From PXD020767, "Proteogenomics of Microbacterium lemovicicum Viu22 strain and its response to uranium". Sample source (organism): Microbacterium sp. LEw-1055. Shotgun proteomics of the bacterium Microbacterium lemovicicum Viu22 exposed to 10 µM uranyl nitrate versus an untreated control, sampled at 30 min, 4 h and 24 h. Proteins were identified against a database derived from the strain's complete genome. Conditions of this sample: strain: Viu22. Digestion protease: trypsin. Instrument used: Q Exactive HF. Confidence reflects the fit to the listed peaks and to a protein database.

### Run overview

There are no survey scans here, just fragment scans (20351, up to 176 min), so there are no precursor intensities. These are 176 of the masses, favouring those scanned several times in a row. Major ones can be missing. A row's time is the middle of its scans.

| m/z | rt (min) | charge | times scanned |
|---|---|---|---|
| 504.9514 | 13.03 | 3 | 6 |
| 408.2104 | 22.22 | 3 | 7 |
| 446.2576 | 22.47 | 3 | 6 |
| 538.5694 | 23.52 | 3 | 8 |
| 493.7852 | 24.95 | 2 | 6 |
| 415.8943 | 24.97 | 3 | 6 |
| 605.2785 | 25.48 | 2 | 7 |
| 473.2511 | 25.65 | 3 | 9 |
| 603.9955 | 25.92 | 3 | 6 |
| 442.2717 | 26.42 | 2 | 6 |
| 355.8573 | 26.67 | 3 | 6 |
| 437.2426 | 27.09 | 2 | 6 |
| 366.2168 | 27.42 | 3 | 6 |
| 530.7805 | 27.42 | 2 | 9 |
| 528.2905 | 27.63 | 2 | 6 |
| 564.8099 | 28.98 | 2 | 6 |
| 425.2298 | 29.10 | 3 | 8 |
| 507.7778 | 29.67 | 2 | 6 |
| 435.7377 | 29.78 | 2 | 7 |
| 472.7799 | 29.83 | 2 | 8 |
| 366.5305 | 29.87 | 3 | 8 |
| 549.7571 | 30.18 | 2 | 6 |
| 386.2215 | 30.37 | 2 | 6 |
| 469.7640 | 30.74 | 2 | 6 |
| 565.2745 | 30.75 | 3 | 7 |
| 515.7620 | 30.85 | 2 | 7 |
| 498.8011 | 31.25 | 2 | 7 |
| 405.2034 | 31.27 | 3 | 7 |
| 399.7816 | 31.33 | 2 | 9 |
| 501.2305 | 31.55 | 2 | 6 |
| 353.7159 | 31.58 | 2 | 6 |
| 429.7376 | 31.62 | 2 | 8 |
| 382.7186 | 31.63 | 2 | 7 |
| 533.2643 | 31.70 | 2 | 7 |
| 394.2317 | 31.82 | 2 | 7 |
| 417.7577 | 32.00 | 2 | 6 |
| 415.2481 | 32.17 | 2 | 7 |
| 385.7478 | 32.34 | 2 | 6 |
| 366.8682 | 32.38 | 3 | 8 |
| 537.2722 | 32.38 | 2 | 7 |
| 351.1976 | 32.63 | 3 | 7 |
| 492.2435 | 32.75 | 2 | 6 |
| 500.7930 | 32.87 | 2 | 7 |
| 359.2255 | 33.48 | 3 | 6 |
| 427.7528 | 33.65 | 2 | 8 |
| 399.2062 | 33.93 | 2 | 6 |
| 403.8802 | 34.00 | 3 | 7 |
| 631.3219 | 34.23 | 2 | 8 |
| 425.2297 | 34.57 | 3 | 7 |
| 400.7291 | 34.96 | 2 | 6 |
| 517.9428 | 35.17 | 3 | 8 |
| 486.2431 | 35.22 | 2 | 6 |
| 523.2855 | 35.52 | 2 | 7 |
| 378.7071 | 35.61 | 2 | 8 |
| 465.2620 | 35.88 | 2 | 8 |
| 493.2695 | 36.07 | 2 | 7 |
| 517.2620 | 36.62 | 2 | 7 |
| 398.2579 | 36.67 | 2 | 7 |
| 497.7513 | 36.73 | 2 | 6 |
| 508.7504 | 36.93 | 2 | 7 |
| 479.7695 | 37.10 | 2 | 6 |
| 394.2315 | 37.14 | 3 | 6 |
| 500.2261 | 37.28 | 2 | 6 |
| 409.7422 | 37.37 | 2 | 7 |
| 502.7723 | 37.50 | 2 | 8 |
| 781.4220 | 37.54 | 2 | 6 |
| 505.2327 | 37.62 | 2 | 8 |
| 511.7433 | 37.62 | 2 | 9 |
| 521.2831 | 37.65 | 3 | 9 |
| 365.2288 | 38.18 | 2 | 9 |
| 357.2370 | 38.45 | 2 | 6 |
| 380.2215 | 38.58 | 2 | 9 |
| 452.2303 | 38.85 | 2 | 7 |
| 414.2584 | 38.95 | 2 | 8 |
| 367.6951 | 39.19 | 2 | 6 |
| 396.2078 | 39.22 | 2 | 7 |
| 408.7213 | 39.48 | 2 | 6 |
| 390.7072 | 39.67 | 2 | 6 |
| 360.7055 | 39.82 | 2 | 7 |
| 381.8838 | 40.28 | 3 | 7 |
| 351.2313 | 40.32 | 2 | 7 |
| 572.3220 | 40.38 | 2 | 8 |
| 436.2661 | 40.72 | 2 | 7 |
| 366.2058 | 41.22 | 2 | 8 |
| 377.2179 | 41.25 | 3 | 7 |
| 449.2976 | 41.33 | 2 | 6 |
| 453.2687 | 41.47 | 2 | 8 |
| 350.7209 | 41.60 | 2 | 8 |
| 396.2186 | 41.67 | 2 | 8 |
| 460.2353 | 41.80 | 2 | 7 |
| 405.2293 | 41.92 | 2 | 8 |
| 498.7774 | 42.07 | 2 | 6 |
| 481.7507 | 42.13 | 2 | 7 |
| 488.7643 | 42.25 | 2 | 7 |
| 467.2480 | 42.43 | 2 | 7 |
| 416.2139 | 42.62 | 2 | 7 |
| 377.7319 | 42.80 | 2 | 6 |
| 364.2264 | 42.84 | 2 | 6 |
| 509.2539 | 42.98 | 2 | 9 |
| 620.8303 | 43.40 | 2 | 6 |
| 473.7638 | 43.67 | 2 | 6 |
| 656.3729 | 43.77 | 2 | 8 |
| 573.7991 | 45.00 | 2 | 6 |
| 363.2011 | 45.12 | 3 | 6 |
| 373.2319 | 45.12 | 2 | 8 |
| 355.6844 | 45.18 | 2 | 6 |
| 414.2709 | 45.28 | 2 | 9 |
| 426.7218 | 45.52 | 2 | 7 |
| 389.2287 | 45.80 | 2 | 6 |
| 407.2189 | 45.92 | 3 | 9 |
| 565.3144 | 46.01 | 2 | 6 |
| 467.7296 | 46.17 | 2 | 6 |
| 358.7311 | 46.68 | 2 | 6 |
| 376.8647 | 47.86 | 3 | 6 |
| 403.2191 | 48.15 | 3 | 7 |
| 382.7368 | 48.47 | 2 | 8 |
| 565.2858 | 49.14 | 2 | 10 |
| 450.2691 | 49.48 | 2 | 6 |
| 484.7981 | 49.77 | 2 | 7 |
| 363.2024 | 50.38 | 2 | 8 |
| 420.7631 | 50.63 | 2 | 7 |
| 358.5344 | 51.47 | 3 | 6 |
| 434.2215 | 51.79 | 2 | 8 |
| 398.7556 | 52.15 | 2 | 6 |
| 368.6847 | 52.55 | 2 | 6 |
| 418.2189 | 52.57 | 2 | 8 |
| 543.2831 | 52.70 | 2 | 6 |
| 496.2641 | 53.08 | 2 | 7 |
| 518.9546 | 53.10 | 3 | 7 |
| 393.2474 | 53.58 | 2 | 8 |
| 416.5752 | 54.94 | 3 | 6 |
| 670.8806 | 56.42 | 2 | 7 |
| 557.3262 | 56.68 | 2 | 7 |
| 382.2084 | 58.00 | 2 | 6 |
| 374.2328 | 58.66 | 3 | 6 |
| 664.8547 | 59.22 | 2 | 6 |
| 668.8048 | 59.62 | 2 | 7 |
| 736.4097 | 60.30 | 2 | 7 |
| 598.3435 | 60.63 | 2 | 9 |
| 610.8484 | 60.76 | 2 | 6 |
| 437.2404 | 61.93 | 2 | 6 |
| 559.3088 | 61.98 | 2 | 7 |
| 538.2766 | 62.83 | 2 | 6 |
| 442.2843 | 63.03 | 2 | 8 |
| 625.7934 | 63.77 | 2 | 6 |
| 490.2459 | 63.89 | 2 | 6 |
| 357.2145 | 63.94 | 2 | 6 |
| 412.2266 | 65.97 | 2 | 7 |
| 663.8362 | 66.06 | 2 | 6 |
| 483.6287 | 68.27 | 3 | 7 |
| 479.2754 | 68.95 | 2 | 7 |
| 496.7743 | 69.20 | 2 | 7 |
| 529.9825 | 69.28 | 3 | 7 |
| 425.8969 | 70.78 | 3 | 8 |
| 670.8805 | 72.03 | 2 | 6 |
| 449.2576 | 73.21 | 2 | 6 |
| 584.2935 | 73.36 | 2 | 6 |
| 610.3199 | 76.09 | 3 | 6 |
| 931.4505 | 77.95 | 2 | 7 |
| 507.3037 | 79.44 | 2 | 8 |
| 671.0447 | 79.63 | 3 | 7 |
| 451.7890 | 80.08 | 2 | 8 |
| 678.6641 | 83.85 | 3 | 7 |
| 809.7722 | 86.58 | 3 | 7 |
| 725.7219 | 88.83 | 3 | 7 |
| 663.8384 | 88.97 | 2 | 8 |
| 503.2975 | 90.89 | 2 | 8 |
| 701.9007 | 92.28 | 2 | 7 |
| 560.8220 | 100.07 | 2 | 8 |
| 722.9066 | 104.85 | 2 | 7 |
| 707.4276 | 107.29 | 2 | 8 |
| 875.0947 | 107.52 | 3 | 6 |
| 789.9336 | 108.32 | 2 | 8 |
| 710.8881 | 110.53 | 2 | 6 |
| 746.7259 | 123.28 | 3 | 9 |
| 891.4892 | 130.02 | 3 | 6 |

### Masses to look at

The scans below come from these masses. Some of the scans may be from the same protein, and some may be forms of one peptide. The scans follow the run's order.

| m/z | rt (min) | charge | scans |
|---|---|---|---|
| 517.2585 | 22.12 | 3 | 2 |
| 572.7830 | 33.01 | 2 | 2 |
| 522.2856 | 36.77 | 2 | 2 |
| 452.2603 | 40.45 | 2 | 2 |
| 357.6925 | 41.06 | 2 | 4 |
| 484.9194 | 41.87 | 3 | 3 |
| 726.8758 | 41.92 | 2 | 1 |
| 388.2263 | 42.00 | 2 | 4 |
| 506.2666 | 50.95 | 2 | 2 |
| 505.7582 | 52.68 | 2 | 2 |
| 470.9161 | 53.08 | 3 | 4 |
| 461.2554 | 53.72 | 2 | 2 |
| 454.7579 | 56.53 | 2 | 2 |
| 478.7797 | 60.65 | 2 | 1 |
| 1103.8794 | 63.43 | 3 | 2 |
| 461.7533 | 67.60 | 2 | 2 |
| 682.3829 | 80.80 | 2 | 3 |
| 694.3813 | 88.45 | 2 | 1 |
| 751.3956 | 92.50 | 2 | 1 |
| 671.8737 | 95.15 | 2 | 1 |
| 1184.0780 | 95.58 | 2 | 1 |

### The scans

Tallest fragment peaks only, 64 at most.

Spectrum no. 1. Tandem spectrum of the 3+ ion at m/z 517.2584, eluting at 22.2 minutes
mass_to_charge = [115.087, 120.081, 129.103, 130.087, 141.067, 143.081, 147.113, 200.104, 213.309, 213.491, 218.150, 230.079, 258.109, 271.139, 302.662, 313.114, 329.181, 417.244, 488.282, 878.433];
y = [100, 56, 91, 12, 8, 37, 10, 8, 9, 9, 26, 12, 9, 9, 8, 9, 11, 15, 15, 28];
Ranked matches:
1. AADNTAKGGEFAAQAK [0.90]
Explained peaks: 115.087: a2 | 120.081: Imm-F | 129.103: y1-18 | 130.087: y1-17 | 143.081: b2 | 147.113: y1 | 200.104: int AQ | 218.150: y2 | 230.079: int DN | 258.109: b3 | 271.139: int AAQ | 329.181: y3-17 | 417.244: y4 | 488.282: y5 | 878.433: y9

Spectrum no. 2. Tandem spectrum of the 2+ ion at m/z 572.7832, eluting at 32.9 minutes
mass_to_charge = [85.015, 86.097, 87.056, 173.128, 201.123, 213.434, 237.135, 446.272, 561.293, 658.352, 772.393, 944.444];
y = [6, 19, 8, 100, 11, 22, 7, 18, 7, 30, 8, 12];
Ranked matches:
1. SIGDNPDAVTR [0.99]
Explained peaks: 86.097: Imm-L/I | 87.056: Imm-N | 173.128: a2 | 201.123: b2 | 446.272: y4 | 561.293: y5 | 658.352: y6 | 772.393: y7 | 944.444: y9

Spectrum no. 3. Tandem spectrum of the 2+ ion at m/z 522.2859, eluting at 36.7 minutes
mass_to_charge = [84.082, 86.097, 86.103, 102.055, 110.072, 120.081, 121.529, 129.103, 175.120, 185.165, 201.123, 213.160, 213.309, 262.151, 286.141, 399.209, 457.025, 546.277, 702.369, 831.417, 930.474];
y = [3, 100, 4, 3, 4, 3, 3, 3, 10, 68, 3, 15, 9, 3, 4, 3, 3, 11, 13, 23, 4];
Ranked matches:
1. IVEGVFHSR [0.99]
Explained peaks: 86.097: Imm-L/I | 102.055: Imm-E | 110.072: Imm-H | 120.081: Imm-F | 175.120: y1 | 185.165: a2 | 213.160: b2 | 262.151: y2 | 286.141: int VEG | 399.209: y3 | 546.277: y4 | 702.369: y6 | 831.417: y7 | 930.474: y8

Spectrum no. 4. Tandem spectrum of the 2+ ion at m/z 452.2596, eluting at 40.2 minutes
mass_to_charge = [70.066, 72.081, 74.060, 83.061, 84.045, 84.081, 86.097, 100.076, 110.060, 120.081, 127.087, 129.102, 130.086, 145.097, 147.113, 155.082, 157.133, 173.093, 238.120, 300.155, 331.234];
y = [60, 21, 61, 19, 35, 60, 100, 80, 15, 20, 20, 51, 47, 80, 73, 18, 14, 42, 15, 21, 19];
Ranked matches: unidentified

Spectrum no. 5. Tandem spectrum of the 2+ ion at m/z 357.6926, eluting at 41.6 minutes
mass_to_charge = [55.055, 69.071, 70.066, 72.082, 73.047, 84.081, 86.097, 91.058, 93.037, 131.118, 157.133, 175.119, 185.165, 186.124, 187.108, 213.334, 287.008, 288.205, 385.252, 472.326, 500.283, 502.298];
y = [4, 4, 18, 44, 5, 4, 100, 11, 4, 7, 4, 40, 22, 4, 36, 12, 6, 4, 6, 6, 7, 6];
Ranked matches: unknown

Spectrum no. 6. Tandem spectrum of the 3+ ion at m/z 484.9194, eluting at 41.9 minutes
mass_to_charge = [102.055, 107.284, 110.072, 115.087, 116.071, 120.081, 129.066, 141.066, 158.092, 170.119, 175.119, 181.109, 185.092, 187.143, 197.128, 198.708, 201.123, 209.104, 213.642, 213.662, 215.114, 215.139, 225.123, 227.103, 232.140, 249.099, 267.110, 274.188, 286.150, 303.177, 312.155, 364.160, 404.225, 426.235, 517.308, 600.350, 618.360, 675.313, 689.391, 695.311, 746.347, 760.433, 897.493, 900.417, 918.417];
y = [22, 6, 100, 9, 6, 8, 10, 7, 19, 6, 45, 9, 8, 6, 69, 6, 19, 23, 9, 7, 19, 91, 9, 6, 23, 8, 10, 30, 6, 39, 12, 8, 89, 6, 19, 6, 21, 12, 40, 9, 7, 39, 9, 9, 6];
Ranked matches:
1. ELSPEHAATLTAGR [0.99]
Explained peaks: 102.055: a1 | 110.072: Imm-H | 129.066: int AG | 158.092: y1-17 | 175.119: y1 | 181.109: int HA-28 | 185.092: int SP | 201.123: int LS | 209.104: int HA | 215.114: y2-17 | 215.139: a2 | 225.123: b2-18 | 227.103: int PE | 232.140: y2 | 249.099: int EH-18 | 267.110: int EH | 286.150: y3-17 | 303.177: y3 | 312.155: b3-18 | 364.160: int PEH | 404.225: y4 | 517.308: y5 | 600.350: y6-18 | 618.360: y6 | 675.313: b6-18 | 689.391: y7 | 746.347: b7-18 | 760.433: y8 | 897.493: y9

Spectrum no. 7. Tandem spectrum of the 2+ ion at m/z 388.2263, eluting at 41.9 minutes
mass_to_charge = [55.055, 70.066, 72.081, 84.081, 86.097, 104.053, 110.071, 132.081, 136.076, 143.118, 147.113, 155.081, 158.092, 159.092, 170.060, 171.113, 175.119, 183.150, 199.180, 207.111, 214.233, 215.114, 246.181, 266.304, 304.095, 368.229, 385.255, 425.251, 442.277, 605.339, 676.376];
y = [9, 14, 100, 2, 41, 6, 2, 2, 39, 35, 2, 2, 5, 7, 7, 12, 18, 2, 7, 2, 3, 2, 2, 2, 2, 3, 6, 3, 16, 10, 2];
Ranked matches:
1. VAYGPLR [0.99]
Explained peaks: 70.066: Imm-P | 72.081: Imm-V | 86.097: Imm-L/I | 136.076: Imm-Y | 143.118: a2 | 155.081: int GP | 158.092: y1-17 | 171.113: b2 | 175.119: y1 | 368.229: y3-17 | 385.255: y3 | 425.251: y4-17 | 442.277: y4 | 605.339: y5 | 676.376: y6

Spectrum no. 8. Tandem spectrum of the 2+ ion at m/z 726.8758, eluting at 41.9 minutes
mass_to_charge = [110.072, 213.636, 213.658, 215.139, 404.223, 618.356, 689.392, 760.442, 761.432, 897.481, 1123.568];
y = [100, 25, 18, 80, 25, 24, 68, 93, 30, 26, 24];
The same neutral mass as scan 6, at another charge and at about the same time. Shared peaks include that scan's y4, y6, y7, y8 and y9.
Ranked matches:
1. ELSPEHAATLTAGR [0.90]
Explained peaks: 110.072: Imm-H | 215.139: a2 | 404.223: y4 | 618.356: y6 | 689.392: y7 | 760.442: y8 | 897.481: y9 | 1123.568: y11

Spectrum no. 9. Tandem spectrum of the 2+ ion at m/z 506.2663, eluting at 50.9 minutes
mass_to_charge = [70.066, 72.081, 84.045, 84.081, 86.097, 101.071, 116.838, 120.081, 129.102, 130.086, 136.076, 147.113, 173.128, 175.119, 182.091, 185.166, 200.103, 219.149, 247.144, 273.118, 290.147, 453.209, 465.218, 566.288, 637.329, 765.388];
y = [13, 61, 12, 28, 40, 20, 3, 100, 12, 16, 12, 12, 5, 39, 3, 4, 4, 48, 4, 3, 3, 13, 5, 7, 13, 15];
Ranked matches:
1. FVQAIYDR [0.75]
2. FVQALYDR [0.20]
The I/L forms fit the peaks equally well.
From: Methionine--tRNA ligase (metG, A0A147EYG1, Microbacterium testaceum)
Explained peaks (top candidate): 72.081: Imm-V | 84.045: Imm-Q-17 | 86.097: Imm-L/I | 101.071: Imm-Q | 120.081: Imm-F | 136.076: Imm-Y | 175.119: y1 | 200.103: int QA | 219.149: a2 | 247.144: b2 | 273.118: y2-17 | 290.147: y2 | 453.209: y3 | 566.288: y4 | 637.329: y5 | 765.388: y6

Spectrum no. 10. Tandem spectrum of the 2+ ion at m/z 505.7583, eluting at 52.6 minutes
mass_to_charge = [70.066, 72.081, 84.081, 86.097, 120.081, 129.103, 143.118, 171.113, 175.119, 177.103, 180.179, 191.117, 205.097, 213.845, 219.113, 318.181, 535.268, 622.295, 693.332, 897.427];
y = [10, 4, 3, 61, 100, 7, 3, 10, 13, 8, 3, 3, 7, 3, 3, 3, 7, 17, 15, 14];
Ranked matches:
1. IGFASSAMAR [0.99]
From: ABC transporter ATP-binding protein (RSA3_12820, A0A147F5E1, Microbacterium testaceum)
Explained peaks: 86.097: Imm-L/I | 120.081: Imm-F | 143.118: a2 | 171.113: b2 | 175.119: y1 | 177.103: int GF-28 | 191.117: int FA-28 | 205.097: int GF | 219.113: int FA | 318.181: b3 | 535.268: y5 | 622.295: y6 | 693.332: y7 | 897.427: y9

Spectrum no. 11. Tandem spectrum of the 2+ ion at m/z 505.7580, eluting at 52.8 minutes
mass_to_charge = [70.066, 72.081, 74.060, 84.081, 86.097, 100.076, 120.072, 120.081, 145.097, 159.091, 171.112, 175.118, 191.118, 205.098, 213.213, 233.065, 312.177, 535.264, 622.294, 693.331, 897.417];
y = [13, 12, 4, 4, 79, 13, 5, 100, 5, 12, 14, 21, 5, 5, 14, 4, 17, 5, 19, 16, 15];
The same precursor as scan 10 and at about the same time. Recurring here: scan 10's b2, y1, y5, y6, y7 and y9.
Ranked matches:
1. IGFASSAMAR [0.99]
From: ABC transporter ATP-binding protein (RSA3_12820, A0A147F5E1, Microbacterium testaceum)
Explained peaks: 86.097: Imm-L/I | 120.081: Imm-F | 171.112: b2 | 175.118: y1 | 205.098: int GF | 535.264: y5 | 622.294: y6 | 693.331: y7 | 897.417: y9

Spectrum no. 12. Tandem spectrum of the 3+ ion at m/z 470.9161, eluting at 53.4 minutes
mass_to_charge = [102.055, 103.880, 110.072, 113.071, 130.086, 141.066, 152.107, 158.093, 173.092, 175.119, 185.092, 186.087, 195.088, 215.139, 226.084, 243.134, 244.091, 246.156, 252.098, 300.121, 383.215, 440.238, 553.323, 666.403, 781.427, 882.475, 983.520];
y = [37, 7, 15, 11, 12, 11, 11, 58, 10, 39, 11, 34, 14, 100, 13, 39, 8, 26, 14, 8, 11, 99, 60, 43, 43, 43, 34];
Ranked matches:
1. LENATTDLLGHAR [0.99]
Explained peaks: 102.055: Imm-E | 110.072: Imm-H | 158.093: y1-17 | 173.092: int AT | 175.119: y1 | 186.087: int NA | 195.088: int GH | 215.139: a2 | 226.084: int EN-18 | 243.134: b2 | 244.091: int EN | 246.156: y2 | 383.215: y3 | 440.238: y4 | 553.323: y5 | 666.403: y6 | 781.427: y7 | 882.475: y8 | 983.520: y9

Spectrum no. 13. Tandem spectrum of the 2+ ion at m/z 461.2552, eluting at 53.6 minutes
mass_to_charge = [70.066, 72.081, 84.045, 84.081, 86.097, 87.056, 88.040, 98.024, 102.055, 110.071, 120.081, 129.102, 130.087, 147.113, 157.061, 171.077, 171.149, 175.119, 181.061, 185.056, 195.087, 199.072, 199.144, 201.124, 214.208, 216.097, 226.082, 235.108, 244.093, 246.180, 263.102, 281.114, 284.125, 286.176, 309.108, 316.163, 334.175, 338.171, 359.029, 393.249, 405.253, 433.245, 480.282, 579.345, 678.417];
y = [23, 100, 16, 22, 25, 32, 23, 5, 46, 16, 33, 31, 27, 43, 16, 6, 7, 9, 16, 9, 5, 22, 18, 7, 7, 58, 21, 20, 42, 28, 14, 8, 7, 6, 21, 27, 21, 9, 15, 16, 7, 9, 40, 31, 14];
Ranked matches:
1. NEVVSFVK [0.99]
From: Methionine--tRNA ligase (metG, A0A147EYG1, Microbacterium testaceum)
Explained peaks: 72.081: Imm-V | 84.045: Imm-E-18 | 84.081: Imm-K-17 | 87.056: a1 | 102.055: Imm-E | 120.081: Imm-F | 129.102: y1-18 | 130.087: y1-17 | 147.113: y1 | 171.149: int VV-28 | 199.144: int VV | 216.097: a2 | 226.082: b2-18 | 235.108: int SF | 244.093: b2 | 246.180: y2 | 286.176: int VVS | 316.163: int VSF-18 | 334.175: int VSF | 393.249: y3 | 433.245: int VVSF | 480.282: y4 | 579.345: y5 | 678.417: y6

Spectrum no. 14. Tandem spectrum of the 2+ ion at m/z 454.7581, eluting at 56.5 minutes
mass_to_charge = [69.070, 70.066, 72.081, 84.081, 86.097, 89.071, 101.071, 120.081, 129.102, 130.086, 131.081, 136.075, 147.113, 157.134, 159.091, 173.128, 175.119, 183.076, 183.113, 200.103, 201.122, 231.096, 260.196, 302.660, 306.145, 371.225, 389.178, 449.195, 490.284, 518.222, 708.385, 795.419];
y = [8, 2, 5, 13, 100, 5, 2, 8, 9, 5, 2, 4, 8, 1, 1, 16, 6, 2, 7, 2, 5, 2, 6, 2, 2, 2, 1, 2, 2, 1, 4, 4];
Ranked matches:
1. ISAFTEIK [0.99]
Explained peaks: 84.081: Imm-K-17 | 86.097: Imm-L/I | 120.081: Imm-F | 129.102: y1-18 | 130.086: y1-17 | 147.113: y1 | 173.128: a2 | 183.113: b2-18 | 201.122: b2 | 231.096: int TE | 260.196: y2 | 306.145: int SAF | 371.225: y3-18 | 490.284: y4 | 708.385: y6 | 795.419: y7

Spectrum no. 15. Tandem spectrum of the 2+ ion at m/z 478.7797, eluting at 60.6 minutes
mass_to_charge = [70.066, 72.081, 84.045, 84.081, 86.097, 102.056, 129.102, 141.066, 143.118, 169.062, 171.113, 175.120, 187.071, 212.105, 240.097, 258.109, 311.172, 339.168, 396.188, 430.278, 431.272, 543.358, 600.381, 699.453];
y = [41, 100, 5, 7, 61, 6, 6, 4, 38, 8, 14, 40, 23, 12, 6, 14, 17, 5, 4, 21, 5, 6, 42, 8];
Ranked matches:
1. EGAVGLAALR [0.99]
Explained peaks: 72.081: Imm-V | 84.045: Imm-E-18 | 86.097: Imm-L/I | 102.056: a1 | 143.118: int AV-28 | 169.062: b2-18 | 171.113: int AV | 175.120: y1 | 187.071: b2 | 240.097: b3-18 | 258.109: b3 | 339.168: b4-18 | 396.188: b5-18 | 430.278: y4 | 543.358: y5 | 600.381: y6 | 699.453: y7

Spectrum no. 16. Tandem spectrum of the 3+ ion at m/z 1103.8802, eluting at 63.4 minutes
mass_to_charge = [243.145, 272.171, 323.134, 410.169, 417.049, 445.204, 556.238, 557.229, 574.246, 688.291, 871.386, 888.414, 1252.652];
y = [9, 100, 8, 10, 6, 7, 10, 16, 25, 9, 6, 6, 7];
Ranked matches:
1. SDNKENTVTEQPVAAATTEAPAEVVAEREPR [0.60]
Explained peaks: 243.145: int NK | 272.171: y2 | 445.204: b4 | 556.238: b5-18 | 574.246: b5 | 688.291: b6 | 871.386: b8-17 | 888.414: b8 | 1252.652: y11

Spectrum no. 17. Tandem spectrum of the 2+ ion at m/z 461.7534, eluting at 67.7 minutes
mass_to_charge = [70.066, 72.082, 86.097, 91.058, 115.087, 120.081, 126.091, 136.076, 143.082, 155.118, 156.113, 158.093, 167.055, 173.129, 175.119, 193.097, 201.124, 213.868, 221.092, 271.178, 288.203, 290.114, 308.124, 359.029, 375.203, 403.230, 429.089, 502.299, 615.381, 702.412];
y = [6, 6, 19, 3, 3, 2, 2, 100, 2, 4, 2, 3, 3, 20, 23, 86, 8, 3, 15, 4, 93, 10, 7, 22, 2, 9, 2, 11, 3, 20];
Ranked matches:
1. GYSLVDIR [0.99]
Explained peaks: 72.082: Imm-V | 86.097: Imm-L/I | 136.076: Imm-Y | 158.093: y1-17 | 173.129: int SL-28 | 175.119: y1 | 193.097: a2 | 201.124: int SL | 221.092: b2 | 271.178: y2-17 | 288.203: y2 | 290.114: b3-18 | 308.124: b3 | 403.230: y3 | 502.299: y4 | 615.381: y5 | 702.412: y6

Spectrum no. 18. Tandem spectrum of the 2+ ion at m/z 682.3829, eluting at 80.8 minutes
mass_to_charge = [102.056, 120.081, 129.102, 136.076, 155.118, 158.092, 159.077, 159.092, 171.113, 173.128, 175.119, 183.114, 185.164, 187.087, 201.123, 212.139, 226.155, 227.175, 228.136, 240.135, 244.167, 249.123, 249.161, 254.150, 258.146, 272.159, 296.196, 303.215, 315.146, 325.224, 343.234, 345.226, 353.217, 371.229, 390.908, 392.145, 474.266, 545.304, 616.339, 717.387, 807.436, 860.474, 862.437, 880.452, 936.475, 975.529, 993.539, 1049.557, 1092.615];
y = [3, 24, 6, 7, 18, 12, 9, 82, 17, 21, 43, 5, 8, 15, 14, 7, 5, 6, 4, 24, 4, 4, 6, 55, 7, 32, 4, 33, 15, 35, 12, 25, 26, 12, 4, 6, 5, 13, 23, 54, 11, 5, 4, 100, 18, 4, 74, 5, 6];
Ranked matches:
1. LGTVLYTAAEGLR [0.99]
From: Methionine--tRNA ligase (metG, A0A147EYG1, Microbacterium testaceum)
Explained peaks: 102.056: Imm-E | 136.076: Imm-Y | 158.092: y1-17 | 159.077: int GT | 171.113: b2 | 173.128: int TV-28 | 175.119: y1 | 183.114: int TV-18 | 201.123: int TV | 240.135: int GTV-18 | 244.167: a3 | 254.150: b3-18 | 258.146: int GTV | 272.159: b3 | 343.234: a4 | 345.226: y3 | 353.217: b4-18 | 371.229: b4 | 474.266: y4 | 545.304: y5 | 616.339: y6 | 717.387: y7 | 862.437: y8-18 | 880.452: y8 | 975.529: y9-18 | 993.539: y9 | 1092.615: y10
Looks chimeric with: GAWLEFEIDKR, charge 2, m/z 682.35; its peaks: 303.215: y2 | 315.146: b3 | 807.436: y6 | 936.475: y7 | 1049.557: y8

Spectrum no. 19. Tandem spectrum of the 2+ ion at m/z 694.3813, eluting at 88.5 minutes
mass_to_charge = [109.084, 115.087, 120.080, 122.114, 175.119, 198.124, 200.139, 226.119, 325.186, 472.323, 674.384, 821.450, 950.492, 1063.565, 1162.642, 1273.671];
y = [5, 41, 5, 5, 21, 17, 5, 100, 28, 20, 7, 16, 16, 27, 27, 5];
Ranked matches:
1. PQVLEFSDVVVR [0.99]
From: ABC transporter ATP-binding protein (RSA3_12820, A0A147F5E1, Microbacterium testaceum)
Explained peaks: 120.080: Imm-F | 175.119: y1 | 198.124: a2 | 226.119: b2 | 325.186: b3 | 472.323: y4 | 674.384: y6 | 821.450: y7 | 950.492: y8 | 1162.642: y10 | 1273.671: y11-17

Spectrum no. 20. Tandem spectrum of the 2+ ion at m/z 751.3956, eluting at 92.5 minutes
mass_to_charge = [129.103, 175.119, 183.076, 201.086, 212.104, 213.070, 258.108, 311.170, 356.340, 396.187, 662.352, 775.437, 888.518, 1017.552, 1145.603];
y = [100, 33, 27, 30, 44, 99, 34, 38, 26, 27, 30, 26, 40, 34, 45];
Ranked matches:
1. EAGVGAELIASVTER [0.99]
Explained peaks: 175.119: y1 | 183.076: b2-18 | 201.086: b2 | 258.108: b3 | 396.187: b5-18 | 662.352: y6 | 775.437: y7 | 888.518: y8 | 1017.552: y9 | 1145.603: y11

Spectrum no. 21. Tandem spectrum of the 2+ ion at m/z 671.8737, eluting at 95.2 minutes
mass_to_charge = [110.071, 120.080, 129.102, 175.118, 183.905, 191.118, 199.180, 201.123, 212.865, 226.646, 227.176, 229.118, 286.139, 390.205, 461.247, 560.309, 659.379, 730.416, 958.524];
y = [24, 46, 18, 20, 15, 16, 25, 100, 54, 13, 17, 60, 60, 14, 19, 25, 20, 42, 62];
Ranked matches:
1. DLGVDLAVVAGTGR [0.90]
Explained peaks: 175.118: y1 | 201.123: a2 | 229.118: b2 | 286.139: b3 | 390.205: y4 | 461.247: y5 | 560.309: y6 | 659.379: y7 | 730.416: y8 | 958.524: y10

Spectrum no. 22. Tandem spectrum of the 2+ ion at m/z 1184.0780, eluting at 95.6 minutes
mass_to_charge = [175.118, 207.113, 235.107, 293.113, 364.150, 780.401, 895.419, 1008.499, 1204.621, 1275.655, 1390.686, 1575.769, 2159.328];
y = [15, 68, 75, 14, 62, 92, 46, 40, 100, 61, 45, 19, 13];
Ranked matches:
1. AYELSLDGQDAPVIDGYTGVQR [0.90]
Explained peaks: 175.118: y1 | 207.113: a2 | 235.107: b2 | 293.113: int YE | 364.150: b3 | 780.401: y7 | 895.419: y8 | 1008.499: y9 | 1204.621: y11 | 1275.655: y12 | 1390.686: y13 | 1575.769: y15

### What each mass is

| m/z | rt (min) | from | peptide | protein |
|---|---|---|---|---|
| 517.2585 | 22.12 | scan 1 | AADNTAKGGEFAAQAK | - |
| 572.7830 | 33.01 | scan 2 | SIGDNPDAVTR | - |
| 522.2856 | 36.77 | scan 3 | IVEGVFHSR | - |
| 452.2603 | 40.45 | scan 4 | unassigned | - |
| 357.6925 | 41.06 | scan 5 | unassigned | - |
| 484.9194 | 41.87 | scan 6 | ELSPEHAATLTAGR | - |
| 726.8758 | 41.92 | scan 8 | ELSPEHAATLTAGR | - |
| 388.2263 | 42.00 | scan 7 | VAYGPLR | - |
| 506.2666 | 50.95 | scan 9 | FVQAIYDR (I or L uncertain) | metG |
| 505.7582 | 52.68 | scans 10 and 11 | IGFASSAMAR | ABC transporter ATP-binding protein (A0A147F5E1) |
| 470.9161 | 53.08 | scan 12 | LENATTDLLGHAR | - |
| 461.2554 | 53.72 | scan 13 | NEVVSFVK | metG |
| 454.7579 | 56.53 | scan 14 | ISAFTEIK | - |
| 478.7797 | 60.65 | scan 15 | EGAVGLAALR | - |
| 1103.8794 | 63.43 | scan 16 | SDNKENTVTEQPVAAATTEAPAEVVAEREPR (uncertain) | - |
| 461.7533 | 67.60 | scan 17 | GYSLVDIR | - |
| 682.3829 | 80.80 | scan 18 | LGTVLYTAAEGLR | metG |
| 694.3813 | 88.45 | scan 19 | PQVLEFSDVVVR | ABC transporter ATP-binding protein (A0A147F5E1) |
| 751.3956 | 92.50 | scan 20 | EAGVGAELIASVTER | - |
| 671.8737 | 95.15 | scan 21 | DLGVDLAVVAGTGR | - |
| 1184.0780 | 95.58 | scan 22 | AYELSLDGQDAPVIDGYTGVQR | - |

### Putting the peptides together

- Scans 9, 13 and 18: 3 peptides of Methionine--tRNA ligase (metG, A0A147EYG1, Microbacterium testaceum). These scans cover residues 110-117, 199-206 and 449-461 of its 524 residues.
- Scans 10, 11 and 19: 2 peptides of ABC transporter ATP-binding protein (RSA3_12820, A0A147F5E1, Microbacterium testaceum). These scans cover residues 2-13 and 80-89 of its 260 residues.